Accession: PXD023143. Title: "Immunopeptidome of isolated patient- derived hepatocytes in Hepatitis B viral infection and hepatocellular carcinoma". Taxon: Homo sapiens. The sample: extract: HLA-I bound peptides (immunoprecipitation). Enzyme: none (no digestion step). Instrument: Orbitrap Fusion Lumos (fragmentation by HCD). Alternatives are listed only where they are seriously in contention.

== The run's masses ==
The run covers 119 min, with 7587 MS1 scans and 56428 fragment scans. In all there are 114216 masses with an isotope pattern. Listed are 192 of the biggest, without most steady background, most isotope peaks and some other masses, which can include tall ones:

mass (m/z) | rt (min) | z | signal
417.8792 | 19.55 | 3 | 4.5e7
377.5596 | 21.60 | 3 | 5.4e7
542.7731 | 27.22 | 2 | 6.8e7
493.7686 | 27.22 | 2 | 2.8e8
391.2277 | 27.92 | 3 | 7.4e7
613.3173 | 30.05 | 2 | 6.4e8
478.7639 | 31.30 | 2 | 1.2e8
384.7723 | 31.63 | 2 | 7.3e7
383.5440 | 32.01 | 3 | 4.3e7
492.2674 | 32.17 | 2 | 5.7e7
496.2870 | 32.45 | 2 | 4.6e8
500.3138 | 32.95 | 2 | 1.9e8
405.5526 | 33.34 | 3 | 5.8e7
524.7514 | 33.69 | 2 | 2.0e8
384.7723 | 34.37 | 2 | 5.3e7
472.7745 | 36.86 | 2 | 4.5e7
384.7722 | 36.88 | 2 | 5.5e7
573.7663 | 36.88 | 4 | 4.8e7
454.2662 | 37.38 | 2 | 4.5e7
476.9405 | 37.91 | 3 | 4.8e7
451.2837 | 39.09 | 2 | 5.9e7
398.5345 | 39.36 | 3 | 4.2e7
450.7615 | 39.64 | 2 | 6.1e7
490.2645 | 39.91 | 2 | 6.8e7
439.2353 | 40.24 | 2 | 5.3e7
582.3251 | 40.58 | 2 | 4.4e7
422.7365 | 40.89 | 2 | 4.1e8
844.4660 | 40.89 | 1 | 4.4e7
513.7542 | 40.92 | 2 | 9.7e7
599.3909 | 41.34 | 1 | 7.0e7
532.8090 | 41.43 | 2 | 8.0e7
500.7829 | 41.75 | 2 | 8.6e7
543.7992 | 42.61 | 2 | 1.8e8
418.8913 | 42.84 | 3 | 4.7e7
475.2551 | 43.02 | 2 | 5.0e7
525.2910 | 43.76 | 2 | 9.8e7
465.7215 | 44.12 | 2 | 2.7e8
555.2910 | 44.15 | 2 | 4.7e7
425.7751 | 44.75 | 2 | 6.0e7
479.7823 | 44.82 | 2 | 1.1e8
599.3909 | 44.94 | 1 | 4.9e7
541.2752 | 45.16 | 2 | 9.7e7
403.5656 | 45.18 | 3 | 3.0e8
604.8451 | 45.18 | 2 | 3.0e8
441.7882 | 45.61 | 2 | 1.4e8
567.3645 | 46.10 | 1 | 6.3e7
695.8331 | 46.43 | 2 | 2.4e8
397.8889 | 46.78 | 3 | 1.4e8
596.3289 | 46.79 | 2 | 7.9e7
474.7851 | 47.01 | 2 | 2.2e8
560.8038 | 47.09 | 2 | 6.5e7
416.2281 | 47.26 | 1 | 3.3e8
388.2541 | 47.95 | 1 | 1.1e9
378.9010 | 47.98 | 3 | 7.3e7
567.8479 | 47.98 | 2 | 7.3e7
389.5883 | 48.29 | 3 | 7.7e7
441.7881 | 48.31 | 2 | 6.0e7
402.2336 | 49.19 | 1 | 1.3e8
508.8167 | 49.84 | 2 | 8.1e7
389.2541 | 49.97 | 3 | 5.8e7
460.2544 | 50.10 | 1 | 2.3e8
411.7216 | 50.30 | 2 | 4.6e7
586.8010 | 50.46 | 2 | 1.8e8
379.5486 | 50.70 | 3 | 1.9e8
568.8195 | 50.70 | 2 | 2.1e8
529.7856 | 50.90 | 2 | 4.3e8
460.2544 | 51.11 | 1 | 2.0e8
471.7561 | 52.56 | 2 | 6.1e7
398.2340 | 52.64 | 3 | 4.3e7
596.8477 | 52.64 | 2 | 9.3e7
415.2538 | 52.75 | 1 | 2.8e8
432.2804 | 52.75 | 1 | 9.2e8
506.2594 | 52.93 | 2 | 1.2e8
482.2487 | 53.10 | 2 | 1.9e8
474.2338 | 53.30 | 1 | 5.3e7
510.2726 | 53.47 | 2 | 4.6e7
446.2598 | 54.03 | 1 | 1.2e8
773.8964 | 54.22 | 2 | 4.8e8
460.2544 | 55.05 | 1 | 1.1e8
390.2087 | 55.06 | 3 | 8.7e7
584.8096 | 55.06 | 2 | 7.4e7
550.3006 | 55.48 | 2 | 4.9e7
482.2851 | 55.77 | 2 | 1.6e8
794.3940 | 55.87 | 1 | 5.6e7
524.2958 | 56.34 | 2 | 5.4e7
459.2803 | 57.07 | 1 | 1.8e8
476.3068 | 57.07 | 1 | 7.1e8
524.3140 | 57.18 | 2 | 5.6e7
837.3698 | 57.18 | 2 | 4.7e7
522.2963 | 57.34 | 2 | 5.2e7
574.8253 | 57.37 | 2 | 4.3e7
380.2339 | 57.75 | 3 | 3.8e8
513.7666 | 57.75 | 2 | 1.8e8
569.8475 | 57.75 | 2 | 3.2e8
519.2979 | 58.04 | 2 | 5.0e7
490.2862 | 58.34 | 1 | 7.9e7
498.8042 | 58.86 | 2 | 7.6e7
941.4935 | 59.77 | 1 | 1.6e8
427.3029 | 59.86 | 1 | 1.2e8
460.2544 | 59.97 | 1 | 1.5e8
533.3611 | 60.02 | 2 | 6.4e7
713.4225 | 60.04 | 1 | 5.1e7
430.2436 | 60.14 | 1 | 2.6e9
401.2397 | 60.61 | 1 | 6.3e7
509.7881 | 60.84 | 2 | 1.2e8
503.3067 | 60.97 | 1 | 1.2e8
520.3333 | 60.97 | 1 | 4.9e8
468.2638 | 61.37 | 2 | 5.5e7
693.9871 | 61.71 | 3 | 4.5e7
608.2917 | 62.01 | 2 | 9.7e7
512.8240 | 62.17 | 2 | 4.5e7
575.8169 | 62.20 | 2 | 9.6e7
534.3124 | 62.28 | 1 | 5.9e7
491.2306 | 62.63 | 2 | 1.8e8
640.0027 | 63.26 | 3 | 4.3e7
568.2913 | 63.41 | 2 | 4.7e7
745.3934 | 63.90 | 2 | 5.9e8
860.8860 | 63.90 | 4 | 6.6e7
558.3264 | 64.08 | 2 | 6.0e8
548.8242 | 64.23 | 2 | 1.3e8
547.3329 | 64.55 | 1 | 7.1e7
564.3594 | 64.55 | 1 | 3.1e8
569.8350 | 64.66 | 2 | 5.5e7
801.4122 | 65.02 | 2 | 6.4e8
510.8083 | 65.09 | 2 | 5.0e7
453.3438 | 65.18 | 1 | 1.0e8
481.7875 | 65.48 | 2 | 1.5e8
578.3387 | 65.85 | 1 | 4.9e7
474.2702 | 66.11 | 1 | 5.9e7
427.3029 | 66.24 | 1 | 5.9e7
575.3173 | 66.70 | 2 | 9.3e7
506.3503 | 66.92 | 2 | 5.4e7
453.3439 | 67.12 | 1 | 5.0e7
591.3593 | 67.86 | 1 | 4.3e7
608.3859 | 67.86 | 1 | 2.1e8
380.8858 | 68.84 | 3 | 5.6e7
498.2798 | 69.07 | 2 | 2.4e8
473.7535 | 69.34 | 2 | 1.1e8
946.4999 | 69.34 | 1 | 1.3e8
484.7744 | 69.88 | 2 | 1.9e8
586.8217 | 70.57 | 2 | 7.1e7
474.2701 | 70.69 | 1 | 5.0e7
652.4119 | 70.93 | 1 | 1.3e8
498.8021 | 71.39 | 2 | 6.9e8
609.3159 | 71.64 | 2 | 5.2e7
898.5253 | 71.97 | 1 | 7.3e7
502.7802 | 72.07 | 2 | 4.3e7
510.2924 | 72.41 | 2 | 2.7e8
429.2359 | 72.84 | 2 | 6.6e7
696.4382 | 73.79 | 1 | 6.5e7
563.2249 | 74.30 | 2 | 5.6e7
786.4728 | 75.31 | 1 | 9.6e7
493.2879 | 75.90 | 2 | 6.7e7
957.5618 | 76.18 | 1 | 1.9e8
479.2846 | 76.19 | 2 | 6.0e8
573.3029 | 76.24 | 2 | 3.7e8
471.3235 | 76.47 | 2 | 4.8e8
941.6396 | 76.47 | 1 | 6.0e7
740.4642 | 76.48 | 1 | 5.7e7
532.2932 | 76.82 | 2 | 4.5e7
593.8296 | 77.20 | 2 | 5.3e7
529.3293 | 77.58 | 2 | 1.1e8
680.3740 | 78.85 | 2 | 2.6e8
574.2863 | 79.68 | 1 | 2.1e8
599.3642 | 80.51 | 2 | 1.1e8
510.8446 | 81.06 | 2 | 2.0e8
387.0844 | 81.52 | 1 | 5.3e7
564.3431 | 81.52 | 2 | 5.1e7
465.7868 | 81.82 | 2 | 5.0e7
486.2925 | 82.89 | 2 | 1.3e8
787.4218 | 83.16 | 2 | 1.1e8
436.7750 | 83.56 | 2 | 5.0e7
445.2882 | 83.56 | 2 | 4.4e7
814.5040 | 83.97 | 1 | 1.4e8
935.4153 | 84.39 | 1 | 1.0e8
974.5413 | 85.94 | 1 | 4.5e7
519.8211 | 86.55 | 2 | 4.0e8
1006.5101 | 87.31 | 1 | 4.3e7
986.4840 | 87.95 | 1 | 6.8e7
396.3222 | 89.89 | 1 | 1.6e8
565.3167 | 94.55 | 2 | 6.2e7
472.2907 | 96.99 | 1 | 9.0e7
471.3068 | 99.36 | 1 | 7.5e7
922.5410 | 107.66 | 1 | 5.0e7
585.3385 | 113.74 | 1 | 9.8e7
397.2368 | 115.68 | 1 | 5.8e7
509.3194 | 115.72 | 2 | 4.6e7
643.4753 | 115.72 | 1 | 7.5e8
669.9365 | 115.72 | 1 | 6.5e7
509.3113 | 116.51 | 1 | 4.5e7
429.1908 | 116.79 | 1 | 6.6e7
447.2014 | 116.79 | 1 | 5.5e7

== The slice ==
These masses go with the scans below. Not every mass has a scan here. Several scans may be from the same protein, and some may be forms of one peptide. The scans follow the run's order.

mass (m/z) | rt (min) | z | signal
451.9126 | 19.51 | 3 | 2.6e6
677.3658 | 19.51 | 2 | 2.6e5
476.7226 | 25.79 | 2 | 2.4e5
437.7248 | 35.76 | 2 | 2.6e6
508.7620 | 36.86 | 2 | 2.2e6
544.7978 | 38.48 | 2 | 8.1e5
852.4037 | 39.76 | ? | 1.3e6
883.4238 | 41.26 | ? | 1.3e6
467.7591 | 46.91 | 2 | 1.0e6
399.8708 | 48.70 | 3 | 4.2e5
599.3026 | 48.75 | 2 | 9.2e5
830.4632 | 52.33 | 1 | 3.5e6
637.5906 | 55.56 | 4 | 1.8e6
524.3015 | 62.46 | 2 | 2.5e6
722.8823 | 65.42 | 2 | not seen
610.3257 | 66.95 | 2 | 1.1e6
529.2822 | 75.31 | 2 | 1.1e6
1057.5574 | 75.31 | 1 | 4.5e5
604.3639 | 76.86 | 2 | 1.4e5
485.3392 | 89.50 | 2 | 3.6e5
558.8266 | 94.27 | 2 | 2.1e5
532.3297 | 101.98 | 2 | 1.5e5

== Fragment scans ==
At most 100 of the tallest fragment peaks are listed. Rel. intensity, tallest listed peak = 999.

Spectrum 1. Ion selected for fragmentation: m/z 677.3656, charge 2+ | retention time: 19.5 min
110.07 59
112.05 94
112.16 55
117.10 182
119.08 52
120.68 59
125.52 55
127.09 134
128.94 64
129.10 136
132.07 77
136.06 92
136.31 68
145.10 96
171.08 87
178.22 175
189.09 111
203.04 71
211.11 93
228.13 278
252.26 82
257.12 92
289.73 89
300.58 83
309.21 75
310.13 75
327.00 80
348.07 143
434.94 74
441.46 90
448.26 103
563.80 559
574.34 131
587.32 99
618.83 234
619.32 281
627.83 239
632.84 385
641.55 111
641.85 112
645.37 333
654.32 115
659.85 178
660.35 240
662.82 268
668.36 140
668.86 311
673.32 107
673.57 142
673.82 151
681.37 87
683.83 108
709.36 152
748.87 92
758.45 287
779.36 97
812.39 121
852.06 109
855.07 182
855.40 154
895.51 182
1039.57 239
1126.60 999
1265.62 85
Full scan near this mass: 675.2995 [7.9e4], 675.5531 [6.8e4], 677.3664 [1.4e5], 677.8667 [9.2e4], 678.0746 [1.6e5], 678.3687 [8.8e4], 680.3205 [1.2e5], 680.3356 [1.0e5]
First choice: VQSGSHLAAREKA (0.99)
From: Catalase (CAT, P04040)
Explained peaks:
- immonium H, 110.07
- b2-NH3, 211.11
- b2, 228.13
- y8^2+, 448.26
- y11^2+, 563.80
- y5, 574.34
- y12-H2O^2+, 618.83
- y12-NH3^2+, 619.32
- y12^2+, 627.83
- b12^2+, 632.84
- y6, 645.37
- p-H2O^2+, 668.36
- p-NH3^2+, 668.86
- a7, 681.37
- b7, 709.36
- y7, 758.45
- y8, 895.51
- y10, 1039.57
- y11, 1126.60

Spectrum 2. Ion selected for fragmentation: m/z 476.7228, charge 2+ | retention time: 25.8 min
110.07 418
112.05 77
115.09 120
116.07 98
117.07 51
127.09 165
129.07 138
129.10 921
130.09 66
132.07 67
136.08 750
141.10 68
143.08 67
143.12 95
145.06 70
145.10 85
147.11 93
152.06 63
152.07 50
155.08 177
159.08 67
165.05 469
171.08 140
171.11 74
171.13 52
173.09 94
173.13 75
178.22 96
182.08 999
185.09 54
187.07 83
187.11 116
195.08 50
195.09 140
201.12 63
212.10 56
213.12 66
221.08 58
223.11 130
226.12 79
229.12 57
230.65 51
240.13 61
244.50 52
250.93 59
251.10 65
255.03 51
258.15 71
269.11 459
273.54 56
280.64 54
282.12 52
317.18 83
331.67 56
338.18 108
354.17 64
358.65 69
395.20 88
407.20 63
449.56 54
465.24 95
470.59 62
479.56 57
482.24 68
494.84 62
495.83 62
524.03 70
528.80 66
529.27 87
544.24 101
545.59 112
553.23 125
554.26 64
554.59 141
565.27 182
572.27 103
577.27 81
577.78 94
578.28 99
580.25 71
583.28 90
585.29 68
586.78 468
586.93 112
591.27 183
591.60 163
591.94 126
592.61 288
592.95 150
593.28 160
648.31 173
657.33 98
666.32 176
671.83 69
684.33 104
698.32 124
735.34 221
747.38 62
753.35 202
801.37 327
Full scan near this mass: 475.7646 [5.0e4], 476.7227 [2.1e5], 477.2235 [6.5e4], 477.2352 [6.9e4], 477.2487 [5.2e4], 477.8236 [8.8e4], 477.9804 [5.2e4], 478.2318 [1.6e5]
First choice: LSHGSTTSY (0.99)
From: Phosphatidate phosphatase LPIN2 (LPIN2, Q92539)
Explained peaks:
- immonium H, 110.07
- immonium Y, 136.08
- a2, 173.13
- y1, 182.08
- b2, 201.12
- y2-H2O, 251.10
- y2, 269.11
- int. SHG, 282.12
- b3, 338.18
- b4, 395.20
- b5, 482.24
- b6-H2O, 565.27
- b6, 583.28
- b7-H2O, 666.32
- b7, 684.33
- b8-H2O, 753.35

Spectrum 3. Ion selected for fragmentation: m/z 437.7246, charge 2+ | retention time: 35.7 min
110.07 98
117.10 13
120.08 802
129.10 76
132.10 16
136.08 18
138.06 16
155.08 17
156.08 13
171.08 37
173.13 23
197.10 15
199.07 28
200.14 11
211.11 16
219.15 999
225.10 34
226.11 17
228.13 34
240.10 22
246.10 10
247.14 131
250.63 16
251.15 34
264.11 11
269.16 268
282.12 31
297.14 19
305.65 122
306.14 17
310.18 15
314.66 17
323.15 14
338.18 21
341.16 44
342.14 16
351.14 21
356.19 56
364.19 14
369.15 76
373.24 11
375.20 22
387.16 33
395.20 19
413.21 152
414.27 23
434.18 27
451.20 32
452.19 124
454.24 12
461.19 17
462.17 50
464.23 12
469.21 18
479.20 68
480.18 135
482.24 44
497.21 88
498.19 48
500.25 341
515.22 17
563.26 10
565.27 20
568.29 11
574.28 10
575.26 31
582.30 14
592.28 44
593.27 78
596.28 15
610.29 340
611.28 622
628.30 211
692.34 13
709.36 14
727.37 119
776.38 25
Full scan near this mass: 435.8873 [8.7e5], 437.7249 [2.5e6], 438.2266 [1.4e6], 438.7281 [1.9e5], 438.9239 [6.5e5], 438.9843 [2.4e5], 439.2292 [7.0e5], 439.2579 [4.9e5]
First choice: FVQSGSHL (0.99)
From: Catalase (CAT, P04040)
Explained peaks:
- immonium H, 110.07
- immonium F, 120.08
- y1, 132.10
- int. SH-CO, 197.10
- int. VQ-CO, 200.14
- a2, 219.15
- int. SH, 225.10
- int. VQ, 228.13
- b2, 247.14
- y5^2+, 250.63
- y2-H2O, 251.15
- int. GSH-H2O, 264.11
- y2, 269.16
- int. GSH, 282.12
- y6-H2O^2+, 305.65
- y6-NH3^2+, 306.14
- y6^2+, 314.66
- y3-H2O, 338.18
- y3, 356.19
- y7^2+, 364.19
- int. SGSH, 369.15
- b3, 375.20
- y4-H2O, 395.20
- y4, 413.21
- y5-H2O, 482.24
- y5, 500.25
- y6-H2O, 610.29
- y6-NH3, 611.28
- y6, 628.30
- y7-H2O, 709.36
- y7, 727.37

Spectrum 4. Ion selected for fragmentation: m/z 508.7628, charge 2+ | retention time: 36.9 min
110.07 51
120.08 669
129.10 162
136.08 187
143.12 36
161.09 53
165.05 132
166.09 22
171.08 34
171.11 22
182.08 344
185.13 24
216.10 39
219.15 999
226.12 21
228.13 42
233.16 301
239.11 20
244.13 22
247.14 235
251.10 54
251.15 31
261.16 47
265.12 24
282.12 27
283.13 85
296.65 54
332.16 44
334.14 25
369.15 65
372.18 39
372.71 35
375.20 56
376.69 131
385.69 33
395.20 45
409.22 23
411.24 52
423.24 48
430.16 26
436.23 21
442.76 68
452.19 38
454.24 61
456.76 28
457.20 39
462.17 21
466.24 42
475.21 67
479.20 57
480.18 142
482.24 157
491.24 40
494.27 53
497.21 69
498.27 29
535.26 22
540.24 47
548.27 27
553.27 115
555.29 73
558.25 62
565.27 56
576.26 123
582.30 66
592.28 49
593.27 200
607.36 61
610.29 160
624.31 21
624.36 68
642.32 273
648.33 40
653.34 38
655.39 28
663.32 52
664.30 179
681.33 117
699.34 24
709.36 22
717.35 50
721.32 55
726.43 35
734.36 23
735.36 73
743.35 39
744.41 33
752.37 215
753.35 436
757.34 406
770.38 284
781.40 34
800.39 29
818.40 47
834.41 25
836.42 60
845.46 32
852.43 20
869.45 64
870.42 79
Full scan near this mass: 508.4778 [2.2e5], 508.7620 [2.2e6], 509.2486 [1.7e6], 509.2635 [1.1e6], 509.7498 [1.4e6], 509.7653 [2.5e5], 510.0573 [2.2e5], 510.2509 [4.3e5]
Relative to scan 3, this peptide measures about 142.08 Da heavier. Shared peaks include scan 3's b2 and b3. Shifted by that mass: scan 3's y2 to 411.24 (y4 here), y3 to 498.27 (y5 here), y4 to 555.29 (y6 here), y5 to 642.32 (y7 here), y6 to 770.38 (y8 here).
First choice: FVQSGSHLAA (0.99)
From: Catalase (CAT, P04040)
Explained peaks:
- immonium H, 110.07
- immonium F, 120.08
- y2, 161.09
- int. LA, 185.13
- int. QS, 216.10
- a2, 219.15
- int. VQ, 228.13
- b2, 247.14
- int. HL, 251.15
- int. GSH, 282.12
- int. SGSH, 369.15
- b7^2+, 372.18
- b3, 375.20
- y8-H2O^2+, 376.69
- y8^2+, 385.69
- int. GSHL, 395.20
- int. SHLA, 409.22
- y4, 411.24
- y5, 498.27
- y6, 555.29
- y7-H2O, 624.31
- y7, 642.32
- b7, 743.35
- y8-H2O, 752.37
- y8-NH3, 753.35
- y8, 770.38
- y9, 869.45

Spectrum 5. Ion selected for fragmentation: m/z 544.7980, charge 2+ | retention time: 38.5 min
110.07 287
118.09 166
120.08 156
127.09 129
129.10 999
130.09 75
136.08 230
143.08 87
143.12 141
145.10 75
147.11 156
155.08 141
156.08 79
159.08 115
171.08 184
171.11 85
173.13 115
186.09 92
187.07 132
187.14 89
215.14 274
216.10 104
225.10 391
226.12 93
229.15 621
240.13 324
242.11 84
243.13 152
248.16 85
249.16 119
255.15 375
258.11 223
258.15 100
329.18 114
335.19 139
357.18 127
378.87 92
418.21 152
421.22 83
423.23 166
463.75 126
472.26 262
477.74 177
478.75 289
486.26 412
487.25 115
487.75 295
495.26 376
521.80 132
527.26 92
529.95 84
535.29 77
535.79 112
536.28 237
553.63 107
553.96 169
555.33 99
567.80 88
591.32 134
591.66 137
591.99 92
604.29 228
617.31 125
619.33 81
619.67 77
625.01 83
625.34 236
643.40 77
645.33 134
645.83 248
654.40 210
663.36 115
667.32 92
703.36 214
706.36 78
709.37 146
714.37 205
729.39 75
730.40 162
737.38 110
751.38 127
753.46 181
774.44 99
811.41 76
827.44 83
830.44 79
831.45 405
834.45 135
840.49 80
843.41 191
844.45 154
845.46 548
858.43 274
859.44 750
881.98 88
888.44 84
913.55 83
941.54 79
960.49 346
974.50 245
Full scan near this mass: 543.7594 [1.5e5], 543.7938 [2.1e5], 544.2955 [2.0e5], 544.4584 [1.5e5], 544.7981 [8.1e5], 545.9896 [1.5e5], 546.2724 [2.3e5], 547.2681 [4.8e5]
First choice: KEKVWYHV (0.99)
From: ATP-dependent RNA helicase DDX1 (DDX1, Q92499)
Explained peaks:
- immonium H, 110.07
- y1, 118.09
- immonium Y, 136.08
- b2-H2O, 240.13
- y2, 255.15
- b2, 258.15
- y3, 418.21
- b7-NH3^2+, 477.74
- b7^2+, 486.26
- p-H2O^2+, 535.79
- p-NH3^2+, 536.28
- y4, 604.29
- y5, 703.36
- y6, 831.45
- b6, 834.45
- y7, 960.49

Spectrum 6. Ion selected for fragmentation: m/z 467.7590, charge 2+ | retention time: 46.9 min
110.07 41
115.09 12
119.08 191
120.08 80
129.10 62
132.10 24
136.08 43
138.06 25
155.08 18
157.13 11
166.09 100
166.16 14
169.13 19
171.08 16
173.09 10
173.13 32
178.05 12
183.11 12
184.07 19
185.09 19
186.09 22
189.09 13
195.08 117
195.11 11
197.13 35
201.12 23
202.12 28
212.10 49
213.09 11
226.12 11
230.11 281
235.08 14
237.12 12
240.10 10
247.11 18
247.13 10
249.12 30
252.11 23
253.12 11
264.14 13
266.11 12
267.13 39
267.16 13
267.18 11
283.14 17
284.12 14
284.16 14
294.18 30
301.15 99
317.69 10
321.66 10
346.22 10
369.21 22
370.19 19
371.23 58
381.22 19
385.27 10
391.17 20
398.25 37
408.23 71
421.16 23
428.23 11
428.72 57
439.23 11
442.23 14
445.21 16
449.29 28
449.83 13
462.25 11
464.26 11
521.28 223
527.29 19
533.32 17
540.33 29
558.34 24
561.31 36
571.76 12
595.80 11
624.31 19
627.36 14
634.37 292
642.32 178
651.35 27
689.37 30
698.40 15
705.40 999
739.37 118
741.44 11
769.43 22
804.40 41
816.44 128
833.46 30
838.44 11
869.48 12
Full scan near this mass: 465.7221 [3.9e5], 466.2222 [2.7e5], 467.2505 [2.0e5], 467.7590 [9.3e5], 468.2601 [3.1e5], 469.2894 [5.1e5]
First choice: TQALGRAAF (0.99)
From: Galectin-3-binding protein (LGALS3BP, Q08380)
Explained peaks:
- immonium F, 120.08
- y1, 166.09
- a2, 202.12
- b2-H2O, 212.10
- b2-NH3, 213.09
- b2, 230.11
- y2, 237.12
- b3-H2O, 283.14
- b3-NH3, 284.12
- b3, 301.15
- y6^2+, 317.69
- int. ALGR, 398.25
- y4, 464.26
- y5, 521.28
- b6, 627.36
- y6, 634.37
- b7, 698.40
- y7, 705.40
- a8, 741.44
- b8, 769.43
- y8-NH3, 816.44
- y8, 833.46

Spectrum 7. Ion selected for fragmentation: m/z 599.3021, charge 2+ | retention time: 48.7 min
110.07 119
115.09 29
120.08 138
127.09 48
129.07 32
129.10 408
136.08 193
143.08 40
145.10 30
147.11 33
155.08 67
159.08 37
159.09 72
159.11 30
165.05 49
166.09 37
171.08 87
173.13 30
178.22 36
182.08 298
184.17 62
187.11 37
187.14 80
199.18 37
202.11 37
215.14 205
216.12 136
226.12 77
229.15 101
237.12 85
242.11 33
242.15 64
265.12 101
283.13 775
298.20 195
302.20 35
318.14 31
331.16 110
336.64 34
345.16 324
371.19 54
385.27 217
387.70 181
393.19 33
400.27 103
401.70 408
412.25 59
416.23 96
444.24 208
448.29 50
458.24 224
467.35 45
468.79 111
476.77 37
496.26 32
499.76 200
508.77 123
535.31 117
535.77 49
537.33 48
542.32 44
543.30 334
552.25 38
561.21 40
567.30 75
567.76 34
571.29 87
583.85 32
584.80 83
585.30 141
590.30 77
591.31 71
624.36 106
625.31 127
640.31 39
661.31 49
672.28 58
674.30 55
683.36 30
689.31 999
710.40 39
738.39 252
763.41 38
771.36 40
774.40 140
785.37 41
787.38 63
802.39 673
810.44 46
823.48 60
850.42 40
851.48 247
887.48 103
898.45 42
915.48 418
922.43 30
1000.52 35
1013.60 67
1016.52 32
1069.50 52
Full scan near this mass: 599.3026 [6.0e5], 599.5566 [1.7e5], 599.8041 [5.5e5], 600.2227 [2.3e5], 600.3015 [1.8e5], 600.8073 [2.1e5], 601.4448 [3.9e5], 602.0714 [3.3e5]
First choice: KFM(+15.99)EHIITY (0.99)
From: Phosphatidate phosphatase LPIN2 (LPIN2, Q92539)
Explained peaks:
- immonium H, 110.07
- immonium F, 120.08
- immonium Y, 136.08
- y1, 182.08
- int. IT-CO, 187.14
- int. IT, 215.14
- y2-H2O, 265.12
- y2, 283.13
- b5-NH3^2+, 336.64
- b5^2+, 345.16
- b6-NH3^2+, 393.19
- b6^2+, 401.70
- b7^2+, 458.24
- b8-H2O^2+, 499.76
- b8^2+, 508.77
- b4, 552.25
- int. FM(+15.99)EH, 561.21
- p-CH4SO^2+, 567.30
- p-H2O^2+, 590.30
- b5-CH4SO, 625.31
- a5, 661.31
- b5-NH3, 672.28
- b5, 689.31
- b6-CH4SO, 738.39
- a6, 774.40
- b6-NH3, 785.37
- b6, 802.39
- b7-CH4SO, 851.48
- a7, 887.48
- b7-NH3, 898.45
- b7, 915.48
- y7, 922.43
- b8, 1016.52
- y8, 1069.50

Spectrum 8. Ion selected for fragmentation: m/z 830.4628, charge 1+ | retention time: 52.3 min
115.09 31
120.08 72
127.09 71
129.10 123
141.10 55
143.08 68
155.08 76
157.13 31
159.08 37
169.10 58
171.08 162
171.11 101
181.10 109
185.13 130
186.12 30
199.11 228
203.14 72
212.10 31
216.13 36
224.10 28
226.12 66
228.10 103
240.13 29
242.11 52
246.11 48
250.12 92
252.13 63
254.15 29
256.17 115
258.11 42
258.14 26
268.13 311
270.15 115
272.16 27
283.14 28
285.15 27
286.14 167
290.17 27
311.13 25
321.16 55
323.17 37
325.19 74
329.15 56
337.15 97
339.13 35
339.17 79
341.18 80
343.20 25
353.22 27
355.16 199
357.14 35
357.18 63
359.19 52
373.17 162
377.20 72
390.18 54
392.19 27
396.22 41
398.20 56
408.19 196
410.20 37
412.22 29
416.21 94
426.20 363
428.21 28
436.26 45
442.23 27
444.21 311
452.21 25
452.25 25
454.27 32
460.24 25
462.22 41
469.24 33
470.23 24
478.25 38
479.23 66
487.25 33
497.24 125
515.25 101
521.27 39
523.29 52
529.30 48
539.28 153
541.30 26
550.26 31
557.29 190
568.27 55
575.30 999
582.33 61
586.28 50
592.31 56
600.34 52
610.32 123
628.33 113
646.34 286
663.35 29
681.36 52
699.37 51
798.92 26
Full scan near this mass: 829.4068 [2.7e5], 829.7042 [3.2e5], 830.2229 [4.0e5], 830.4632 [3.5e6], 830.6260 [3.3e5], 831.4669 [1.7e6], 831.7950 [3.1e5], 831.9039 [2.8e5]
First choice: IAAPTSSAL (0.99)
From: Eukaryotic translation initiation factor 4 gamma 3 (EIF4G3, O43432)
Explained peaks:
- a2, 157.13
- b2, 185.13
- y2, 203.14
- int. SSA-H2O, 228.10
- int. AAP, 240.13
- int. SSA, 246.11
- int. APT-H2O, 252.13
- b3, 256.17
- int. PTS-H2O, 268.13
- int. APT, 270.15
- y3-H2O, 272.16
- int. PTS, 286.14
- y3, 290.17
- int. AAPT, 341.18
- b4, 353.22
- int. APTS, 357.18
- y4-H2O, 359.19
- int. PTSS, 373.17
- y4, 377.20
- b5-H2O, 436.26
- int. PTSSA, 444.21
- b5, 454.27
- y5-H2O, 460.24
- y5, 478.25
- b6-H2O, 523.29
- b6, 541.30
- y6-H2O, 557.29
- y6, 575.30
- a7, 600.34
- b7-H2O, 610.32
- b7, 628.33
- y7, 646.34
- b8-H2O, 681.36
- b8, 699.37

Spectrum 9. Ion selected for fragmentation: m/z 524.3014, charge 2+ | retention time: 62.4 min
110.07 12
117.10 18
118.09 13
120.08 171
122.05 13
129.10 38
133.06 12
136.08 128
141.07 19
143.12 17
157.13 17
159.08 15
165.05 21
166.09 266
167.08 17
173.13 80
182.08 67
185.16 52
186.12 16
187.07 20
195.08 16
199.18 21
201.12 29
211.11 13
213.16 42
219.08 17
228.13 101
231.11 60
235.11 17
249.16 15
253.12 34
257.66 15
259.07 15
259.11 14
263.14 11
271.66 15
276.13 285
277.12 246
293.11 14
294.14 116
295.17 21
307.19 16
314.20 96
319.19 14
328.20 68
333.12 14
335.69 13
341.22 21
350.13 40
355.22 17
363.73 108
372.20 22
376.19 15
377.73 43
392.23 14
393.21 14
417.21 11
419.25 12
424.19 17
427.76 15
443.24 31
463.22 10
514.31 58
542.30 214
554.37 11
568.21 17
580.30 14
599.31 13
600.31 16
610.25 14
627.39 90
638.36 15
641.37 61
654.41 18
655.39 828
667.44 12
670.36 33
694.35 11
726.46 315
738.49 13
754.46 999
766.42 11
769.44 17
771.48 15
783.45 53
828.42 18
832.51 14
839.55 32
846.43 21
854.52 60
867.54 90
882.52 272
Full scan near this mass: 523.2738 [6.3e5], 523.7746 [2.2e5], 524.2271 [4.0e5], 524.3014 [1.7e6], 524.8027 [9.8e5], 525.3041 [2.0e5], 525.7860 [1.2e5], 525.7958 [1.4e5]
First choice: SQRAVLVQF (0.99)
From: DNA-directed RNA polymerase I subunit RPA49 (POLR1E, Q9GZS1)
Explained peaks:
- immonium F, 120.08
- y1, 166.09
- int. VL-CO, 185.16
- int. VL, 213.16
- int. VQ, 228.13
- b5^2+, 271.66
- y2-H2O, 276.13
- y2-NH3, 277.12
- y2, 294.14
- b6-H2O^2+, 319.19
- b6^2+, 328.20
- int. LVQ, 341.22
- b3, 372.20
- y3-NH3, 376.19
- b7^2+, 377.73
- y3, 393.21
- b4, 443.24
- a5, 514.31
- b5, 542.30
- a6, 627.39
- b6-NH3, 638.36
- b6, 655.39
- a7, 726.46
- b7, 754.46
- y7, 832.51
- a8, 854.52
- b8, 882.52

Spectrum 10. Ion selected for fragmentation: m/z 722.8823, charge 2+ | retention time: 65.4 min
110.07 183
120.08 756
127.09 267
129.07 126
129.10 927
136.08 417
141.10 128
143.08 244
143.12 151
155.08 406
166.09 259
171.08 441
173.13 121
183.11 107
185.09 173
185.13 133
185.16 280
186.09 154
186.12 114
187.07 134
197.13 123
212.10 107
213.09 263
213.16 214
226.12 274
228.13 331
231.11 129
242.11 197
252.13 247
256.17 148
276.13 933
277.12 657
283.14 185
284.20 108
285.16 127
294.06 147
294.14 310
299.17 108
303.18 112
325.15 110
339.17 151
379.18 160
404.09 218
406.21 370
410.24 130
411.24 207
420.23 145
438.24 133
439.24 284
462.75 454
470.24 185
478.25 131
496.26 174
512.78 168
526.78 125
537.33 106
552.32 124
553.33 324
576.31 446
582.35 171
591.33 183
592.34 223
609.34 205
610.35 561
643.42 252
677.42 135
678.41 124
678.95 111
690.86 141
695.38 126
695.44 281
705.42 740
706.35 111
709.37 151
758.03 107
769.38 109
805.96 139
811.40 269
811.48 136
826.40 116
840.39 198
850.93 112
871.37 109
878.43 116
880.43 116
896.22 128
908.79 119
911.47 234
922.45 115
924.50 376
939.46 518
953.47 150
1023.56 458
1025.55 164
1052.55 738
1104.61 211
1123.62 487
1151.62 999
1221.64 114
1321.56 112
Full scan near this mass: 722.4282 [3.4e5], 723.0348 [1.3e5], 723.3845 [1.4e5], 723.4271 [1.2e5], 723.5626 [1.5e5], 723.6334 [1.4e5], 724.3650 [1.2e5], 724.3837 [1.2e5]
Compared with scan 9, this peptide measures about 397.16 Da heavier. Shared peaks include that scan's y1 and y2. Shifted by that mass, divided by the ion's charge: scan 9's b4 to 840.39 (b9 here), b5 to 939.46 (b10 here), b5^2+ to 470.24 (b10^2+ here), b6 to 1052.55 (b11 here), b6^2+ to 526.78 (b11^2+ here).
First choice: GAPDGSQRAVLVQF (0.98)
From: DNA-directed RNA polymerase I subunit RPA49 (POLR1E, Q9GZS1)
Explained peaks:
- immonium F, 120.08
- b2, 129.07
- y1, 166.09
- b3, 226.12
- y2-H2O, 276.13
- y2-NH3, 277.12
- int. AVL, 284.20
- y2, 294.14
- b10^2+, 470.24
- b11^2+, 526.78
- b12^2+, 576.31
- b9, 840.39
- a10, 911.47
- b10, 939.46
- b11, 1052.55
- y10, 1104.61
- a12, 1123.62
- b12, 1151.62

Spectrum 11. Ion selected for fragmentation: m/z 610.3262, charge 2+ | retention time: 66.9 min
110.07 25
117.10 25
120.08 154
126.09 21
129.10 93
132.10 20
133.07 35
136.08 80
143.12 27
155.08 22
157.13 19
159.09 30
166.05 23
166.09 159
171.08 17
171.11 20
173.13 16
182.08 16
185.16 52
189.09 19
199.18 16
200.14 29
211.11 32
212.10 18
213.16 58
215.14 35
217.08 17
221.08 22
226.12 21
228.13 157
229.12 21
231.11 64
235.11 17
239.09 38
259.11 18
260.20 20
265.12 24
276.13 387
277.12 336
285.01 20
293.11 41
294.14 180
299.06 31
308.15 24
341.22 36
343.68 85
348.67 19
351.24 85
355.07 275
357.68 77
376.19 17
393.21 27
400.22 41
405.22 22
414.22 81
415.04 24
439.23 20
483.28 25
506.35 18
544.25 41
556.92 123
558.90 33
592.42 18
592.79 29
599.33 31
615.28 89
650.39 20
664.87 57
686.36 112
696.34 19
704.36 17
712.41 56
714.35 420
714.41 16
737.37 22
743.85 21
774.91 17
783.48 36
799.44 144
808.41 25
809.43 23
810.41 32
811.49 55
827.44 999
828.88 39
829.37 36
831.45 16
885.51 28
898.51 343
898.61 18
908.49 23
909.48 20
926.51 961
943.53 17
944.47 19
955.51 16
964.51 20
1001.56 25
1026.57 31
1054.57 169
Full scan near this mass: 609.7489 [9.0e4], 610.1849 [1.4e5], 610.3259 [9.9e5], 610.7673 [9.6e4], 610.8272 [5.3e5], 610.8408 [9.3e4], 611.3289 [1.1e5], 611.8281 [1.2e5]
Compared with scan 9, the neutral mass is about 172.05 Da heavier. The peaks in common include that scan's y1, y2 and y3. Moved by the same mass, divided by the ion's charge: scan 9's b3 to 544.25 (b5 here), b4 to 615.28 (b6 here), b5 to 714.35 (b7 here), b5^2+ to 357.68 (b7^2+ here), b6 to 827.44 (b8 here).
First choice: DGSQRAVLVQF (0.95)
From: DNA-directed RNA polymerase I subunit RPA49 (POLR1E, Q9GZS1)
Explained peaks:
- immonium F, 120.08
- int. AV-CO, 143.12
- y1, 166.09
- int. AV, 171.11
- int. VL-CO, 185.16
- int. VQ-CO, 200.14
- int. VL, 213.16
- int. VQ, 228.13
- y2-H2O, 276.13
- y2-NH3, 277.12
- y2, 294.14
- b6^2+, 308.15
- int. LVQ, 341.22
- b7-H2O^2+, 348.67
- b7^2+, 357.68
- y3-NH3, 376.19
- y3, 393.21
- b8-H2O^2+, 405.22
- b8^2+, 414.22
- b5, 544.25
- b6, 615.28
- a7, 686.36
- b7-H2O, 696.34
- b7, 714.35
- a8, 799.44
- b8-H2O, 809.43
- b8-NH3, 810.41
- b8, 827.44
- a9, 898.51
- b9-H2O, 908.49
- b9-NH3, 909.48
- b9, 926.51
- y8-NH3, 943.53
- a10, 1026.57
- b10, 1054.57

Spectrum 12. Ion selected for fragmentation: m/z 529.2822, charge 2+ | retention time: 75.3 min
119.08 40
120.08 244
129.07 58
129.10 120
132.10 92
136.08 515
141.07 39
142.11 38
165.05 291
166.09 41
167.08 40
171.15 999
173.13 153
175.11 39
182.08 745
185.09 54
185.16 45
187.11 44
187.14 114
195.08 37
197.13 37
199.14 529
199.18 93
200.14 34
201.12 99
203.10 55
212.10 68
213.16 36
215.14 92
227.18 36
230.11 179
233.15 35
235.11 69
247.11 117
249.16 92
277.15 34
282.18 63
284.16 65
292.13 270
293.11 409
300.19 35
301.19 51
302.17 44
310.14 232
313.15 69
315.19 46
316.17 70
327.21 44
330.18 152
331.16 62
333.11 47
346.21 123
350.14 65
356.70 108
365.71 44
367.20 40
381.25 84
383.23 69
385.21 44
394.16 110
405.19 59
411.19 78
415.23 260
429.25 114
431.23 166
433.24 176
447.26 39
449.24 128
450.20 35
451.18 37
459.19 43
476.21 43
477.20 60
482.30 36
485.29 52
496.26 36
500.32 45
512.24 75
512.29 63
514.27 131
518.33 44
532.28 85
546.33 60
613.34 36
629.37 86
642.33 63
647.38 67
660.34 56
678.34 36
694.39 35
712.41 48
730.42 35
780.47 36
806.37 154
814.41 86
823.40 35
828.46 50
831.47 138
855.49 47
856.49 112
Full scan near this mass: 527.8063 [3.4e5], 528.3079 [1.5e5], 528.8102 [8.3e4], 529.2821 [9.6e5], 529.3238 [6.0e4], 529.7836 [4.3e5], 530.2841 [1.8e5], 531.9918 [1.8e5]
First choice: VVFSITTQY (0.99)
From: Phosphatidate phosphatase LPIN2 (LPIN2, Q92539)
Explained peaks:
- immonium F, 120.08
- immonium Y, 136.08
- a2, 171.15
- int. SI-CO, 173.13
- int. TT-CO, 175.11
- y1, 182.08
- int. TT-H2O, 185.09
- int. IT-CO, 187.14
- int. IT-H2O, 197.13
- b2, 199.14
- int. SI, 201.12
- int. TT, 203.10
- int. TQ-H2O, 212.10
- int. IT, 215.14
- int. TQ, 230.11
- int. FS, 235.11
- int. SIT-H2O, 284.16
- y2-H2O, 292.13
- y2-NH3, 293.11
- int. SIT, 302.17
- y2, 310.14
- int. TTQ-H2O, 313.15
- int. TTQ, 331.16
- b3, 346.21
- y3-NH3, 394.16
- y3, 411.19
- b4-H2O, 415.23
- b4, 433.24
- int. VFSI, 447.26
- int. FSIT, 449.24
- y4, 512.24
- a5, 518.33
- b5, 546.33
- b6-H2O, 629.37
- b6, 647.38

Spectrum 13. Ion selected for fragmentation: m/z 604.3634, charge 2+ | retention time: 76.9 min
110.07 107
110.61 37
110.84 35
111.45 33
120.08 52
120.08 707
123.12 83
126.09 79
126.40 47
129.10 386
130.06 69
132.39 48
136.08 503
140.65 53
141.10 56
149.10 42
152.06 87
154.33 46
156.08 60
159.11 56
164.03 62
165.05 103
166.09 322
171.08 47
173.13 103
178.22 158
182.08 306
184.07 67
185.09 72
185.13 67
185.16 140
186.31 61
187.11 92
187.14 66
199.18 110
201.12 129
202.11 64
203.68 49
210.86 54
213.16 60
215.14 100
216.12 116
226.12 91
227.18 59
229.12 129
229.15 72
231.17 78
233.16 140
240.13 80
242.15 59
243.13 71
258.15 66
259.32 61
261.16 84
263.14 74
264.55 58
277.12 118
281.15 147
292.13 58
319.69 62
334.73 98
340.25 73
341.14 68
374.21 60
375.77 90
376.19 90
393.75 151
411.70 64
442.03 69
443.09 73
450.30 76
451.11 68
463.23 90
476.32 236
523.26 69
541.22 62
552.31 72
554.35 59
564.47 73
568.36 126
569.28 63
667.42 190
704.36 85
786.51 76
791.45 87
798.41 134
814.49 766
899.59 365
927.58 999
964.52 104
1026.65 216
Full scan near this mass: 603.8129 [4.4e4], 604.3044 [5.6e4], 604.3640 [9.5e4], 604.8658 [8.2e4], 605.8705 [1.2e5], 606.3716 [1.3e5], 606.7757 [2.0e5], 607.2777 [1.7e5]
First choice: VLRGQIFIVY (0.98)
From: Vitamin K-dependent gamma-carboxylase (GGCX, P38435)
Explained peaks:
- immonium F, 120.08
- immonium Y, 136.08
- y1, 182.08
- a2, 185.16
- b2, 213.16
- y2-H2O, 263.14
- y2, 281.15
- b6, 667.42
- b7, 814.49
- a8, 899.59
- b8, 927.58
- b9, 1026.65

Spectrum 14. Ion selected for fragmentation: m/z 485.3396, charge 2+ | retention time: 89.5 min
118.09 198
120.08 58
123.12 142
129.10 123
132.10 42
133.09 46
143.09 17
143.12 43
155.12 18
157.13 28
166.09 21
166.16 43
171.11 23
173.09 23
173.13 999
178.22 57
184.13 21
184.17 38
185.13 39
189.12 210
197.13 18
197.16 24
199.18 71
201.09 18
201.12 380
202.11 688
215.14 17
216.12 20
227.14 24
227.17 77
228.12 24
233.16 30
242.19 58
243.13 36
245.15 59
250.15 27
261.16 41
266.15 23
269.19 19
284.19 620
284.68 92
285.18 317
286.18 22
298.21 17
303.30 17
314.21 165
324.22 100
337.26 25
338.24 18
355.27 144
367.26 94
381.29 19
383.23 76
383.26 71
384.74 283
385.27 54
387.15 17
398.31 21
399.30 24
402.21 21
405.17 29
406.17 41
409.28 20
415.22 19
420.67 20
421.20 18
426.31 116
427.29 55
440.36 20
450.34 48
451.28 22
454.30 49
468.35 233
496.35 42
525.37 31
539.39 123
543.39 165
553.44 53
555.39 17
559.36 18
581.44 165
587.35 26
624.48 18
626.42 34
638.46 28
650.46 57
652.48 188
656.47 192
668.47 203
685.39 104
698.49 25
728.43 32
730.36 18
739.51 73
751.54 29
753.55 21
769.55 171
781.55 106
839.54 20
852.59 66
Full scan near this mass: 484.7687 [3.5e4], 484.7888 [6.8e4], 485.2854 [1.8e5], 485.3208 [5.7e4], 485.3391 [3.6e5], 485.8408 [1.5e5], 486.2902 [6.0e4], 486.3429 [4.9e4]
First choice: SLLLKLIAV (0.99)
From: Metallophosphoesterase 1 (MPPE1, Q53F39)
Explained peaks:
- y1, 118.09
- y2-H2O, 171.11
- a2, 173.13
- y2, 189.12
- b2, 201.12
- int. LIA, 298.21
- b3, 314.21
- int. LLK, 355.27
- a4, 399.30
- b4-H2O, 409.28
- int. KLIA, 426.31
- b4, 427.29
- int. LLLK, 468.35
- y5, 543.39
- b5, 555.39
- b6-H2O, 650.46
- y6, 656.47
- b6, 668.47
- y7, 769.55
- b7, 781.55
- b8, 852.59

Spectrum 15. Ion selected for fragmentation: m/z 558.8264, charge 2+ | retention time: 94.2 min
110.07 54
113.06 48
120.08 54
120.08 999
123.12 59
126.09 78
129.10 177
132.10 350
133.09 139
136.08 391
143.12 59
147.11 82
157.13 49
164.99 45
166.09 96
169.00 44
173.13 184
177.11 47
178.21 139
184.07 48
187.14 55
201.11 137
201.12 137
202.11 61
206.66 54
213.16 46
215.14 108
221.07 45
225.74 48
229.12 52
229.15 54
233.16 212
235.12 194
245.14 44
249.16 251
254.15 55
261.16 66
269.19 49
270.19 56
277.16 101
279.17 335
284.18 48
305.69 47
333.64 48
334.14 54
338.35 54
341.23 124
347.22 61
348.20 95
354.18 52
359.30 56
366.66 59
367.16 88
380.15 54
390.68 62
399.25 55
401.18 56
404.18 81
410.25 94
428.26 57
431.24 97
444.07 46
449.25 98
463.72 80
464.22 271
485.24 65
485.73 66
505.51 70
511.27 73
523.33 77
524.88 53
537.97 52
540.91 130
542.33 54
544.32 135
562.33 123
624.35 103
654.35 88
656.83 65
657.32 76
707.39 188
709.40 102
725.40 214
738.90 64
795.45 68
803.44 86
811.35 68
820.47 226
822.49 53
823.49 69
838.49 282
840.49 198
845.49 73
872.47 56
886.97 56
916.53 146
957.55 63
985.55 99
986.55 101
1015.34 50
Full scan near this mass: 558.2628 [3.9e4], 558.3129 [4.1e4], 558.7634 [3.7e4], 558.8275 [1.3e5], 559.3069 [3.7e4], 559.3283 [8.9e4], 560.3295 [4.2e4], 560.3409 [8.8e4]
First choice: YLPHLTLFL (0.99)
From: Protein CLN8 (CLN8, Q9UBY8)
Explained peaks:
- immonium H, 110.07
- immonium F, 120.08
- y1, 132.10
- immonium Y, 136.08
- a2, 249.16
- y2-H2O, 261.16
- b2, 277.16
- y2, 279.17
- int. LPH, 348.20
- int. PHLT, 449.25
- b4, 511.27
- int. PHLTL, 562.33
- b5, 624.35
- b6-H2O, 707.39
- int. PHLTLF, 709.40
- b6, 725.40
- b7-H2O, 820.47
- y7-H2O, 822.49
- b7, 838.49
- y7, 840.49
- a8, 957.55
- b8, 985.55
- b8 M+1, 986.55

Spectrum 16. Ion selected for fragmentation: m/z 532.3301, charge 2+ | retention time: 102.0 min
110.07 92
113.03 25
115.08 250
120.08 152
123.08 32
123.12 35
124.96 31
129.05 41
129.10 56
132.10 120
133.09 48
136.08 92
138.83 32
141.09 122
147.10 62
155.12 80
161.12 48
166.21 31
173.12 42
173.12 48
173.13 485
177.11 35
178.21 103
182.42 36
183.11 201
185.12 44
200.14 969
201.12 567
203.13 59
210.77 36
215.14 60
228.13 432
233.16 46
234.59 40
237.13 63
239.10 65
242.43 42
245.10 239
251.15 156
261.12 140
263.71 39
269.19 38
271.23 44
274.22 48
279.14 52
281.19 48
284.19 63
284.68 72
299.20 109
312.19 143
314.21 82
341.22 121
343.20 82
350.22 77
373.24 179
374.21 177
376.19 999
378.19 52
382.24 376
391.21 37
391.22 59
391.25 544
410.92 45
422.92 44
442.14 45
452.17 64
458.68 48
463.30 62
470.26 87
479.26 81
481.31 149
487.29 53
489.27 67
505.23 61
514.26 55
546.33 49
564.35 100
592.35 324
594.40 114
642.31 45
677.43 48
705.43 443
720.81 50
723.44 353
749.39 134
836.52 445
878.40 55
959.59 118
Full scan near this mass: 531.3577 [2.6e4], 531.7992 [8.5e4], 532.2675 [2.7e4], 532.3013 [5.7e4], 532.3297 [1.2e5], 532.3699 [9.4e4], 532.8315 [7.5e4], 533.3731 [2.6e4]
First choice: NLLELVHLL (0.99)
From: Gap junction alpha-4 protein (GJA4, P35212)
Explained peaks:
- immonium H, 110.07
- y1, 132.10
- a2, 200.14
- b2, 228.13
- b3, 341.22
- int. LVH, 350.22
- y3, 382.24
- y4-H2O, 463.30
- b4, 470.26
- int. ELVH, 479.26
- y4, 481.31
- y5, 594.40
- y6-H2O, 705.43
- y6, 723.44
- y7, 836.52

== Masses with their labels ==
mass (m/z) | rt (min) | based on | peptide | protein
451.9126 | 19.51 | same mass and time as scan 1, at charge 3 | VQSGSHLAAREKA | CAT
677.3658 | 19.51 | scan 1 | VQSGSHLAAREKA | CAT
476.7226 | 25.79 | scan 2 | LSHGSTTSY | LPIN2
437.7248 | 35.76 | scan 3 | FVQSGSHL | CAT
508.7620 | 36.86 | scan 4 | FVQSGSHLAA | CAT
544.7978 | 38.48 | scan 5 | KEKVWYHV | DDX1
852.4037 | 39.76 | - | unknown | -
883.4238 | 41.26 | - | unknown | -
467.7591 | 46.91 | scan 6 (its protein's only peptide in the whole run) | TQALGRAAF | LGALS3BP (rests on one peptide)
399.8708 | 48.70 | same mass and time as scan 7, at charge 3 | KFM(+15.99)EHIITY | LPIN2
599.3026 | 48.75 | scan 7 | KFM(+15.99)EHIITY | LPIN2
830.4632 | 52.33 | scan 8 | IAAPTSSAL | EIF4G3
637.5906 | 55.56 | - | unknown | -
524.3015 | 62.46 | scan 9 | SQRAVLVQF | POLR1E
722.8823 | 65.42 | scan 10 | GAPDGSQRAVLVQF | POLR1E
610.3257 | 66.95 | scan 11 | DGSQRAVLVQF | POLR1E
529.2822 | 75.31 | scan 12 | VVFSITTQY | LPIN2
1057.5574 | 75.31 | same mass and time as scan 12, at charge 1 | VVFSITTQY | LPIN2
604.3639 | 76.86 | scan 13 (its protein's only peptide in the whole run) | VLRGQIFIVY | GGCX (rests on one peptide)
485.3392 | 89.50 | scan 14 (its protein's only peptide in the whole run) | SLLLKLIAV | MPPE1 (rests on one peptide)
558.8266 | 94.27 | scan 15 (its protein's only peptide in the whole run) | YLPHLTLFL | CLN8 (rests on one peptide)
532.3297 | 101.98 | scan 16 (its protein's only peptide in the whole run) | NLLELVHLL | GJA4 (rests on one peptide)

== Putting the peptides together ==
- Scans 1, 3 and 4: 3 peptides of Catalase (CAT, P04040). These scans cover residues 512-525 of its 527 residues.
- Scans 2, 7 and 12: 3 peptides of Phosphatidate phosphatase LPIN2 (LPIN2, Q92539). These scans cover residues 487-495, 627-635 and 658-666 of its 896 residues.
- Scans 9, 10 and 11: 3 peptides of DNA-directed RNA polymerase I subunit RPA49 (POLR1E, Q9GZS1). These scans cover residues 15-28 of its 419 residues.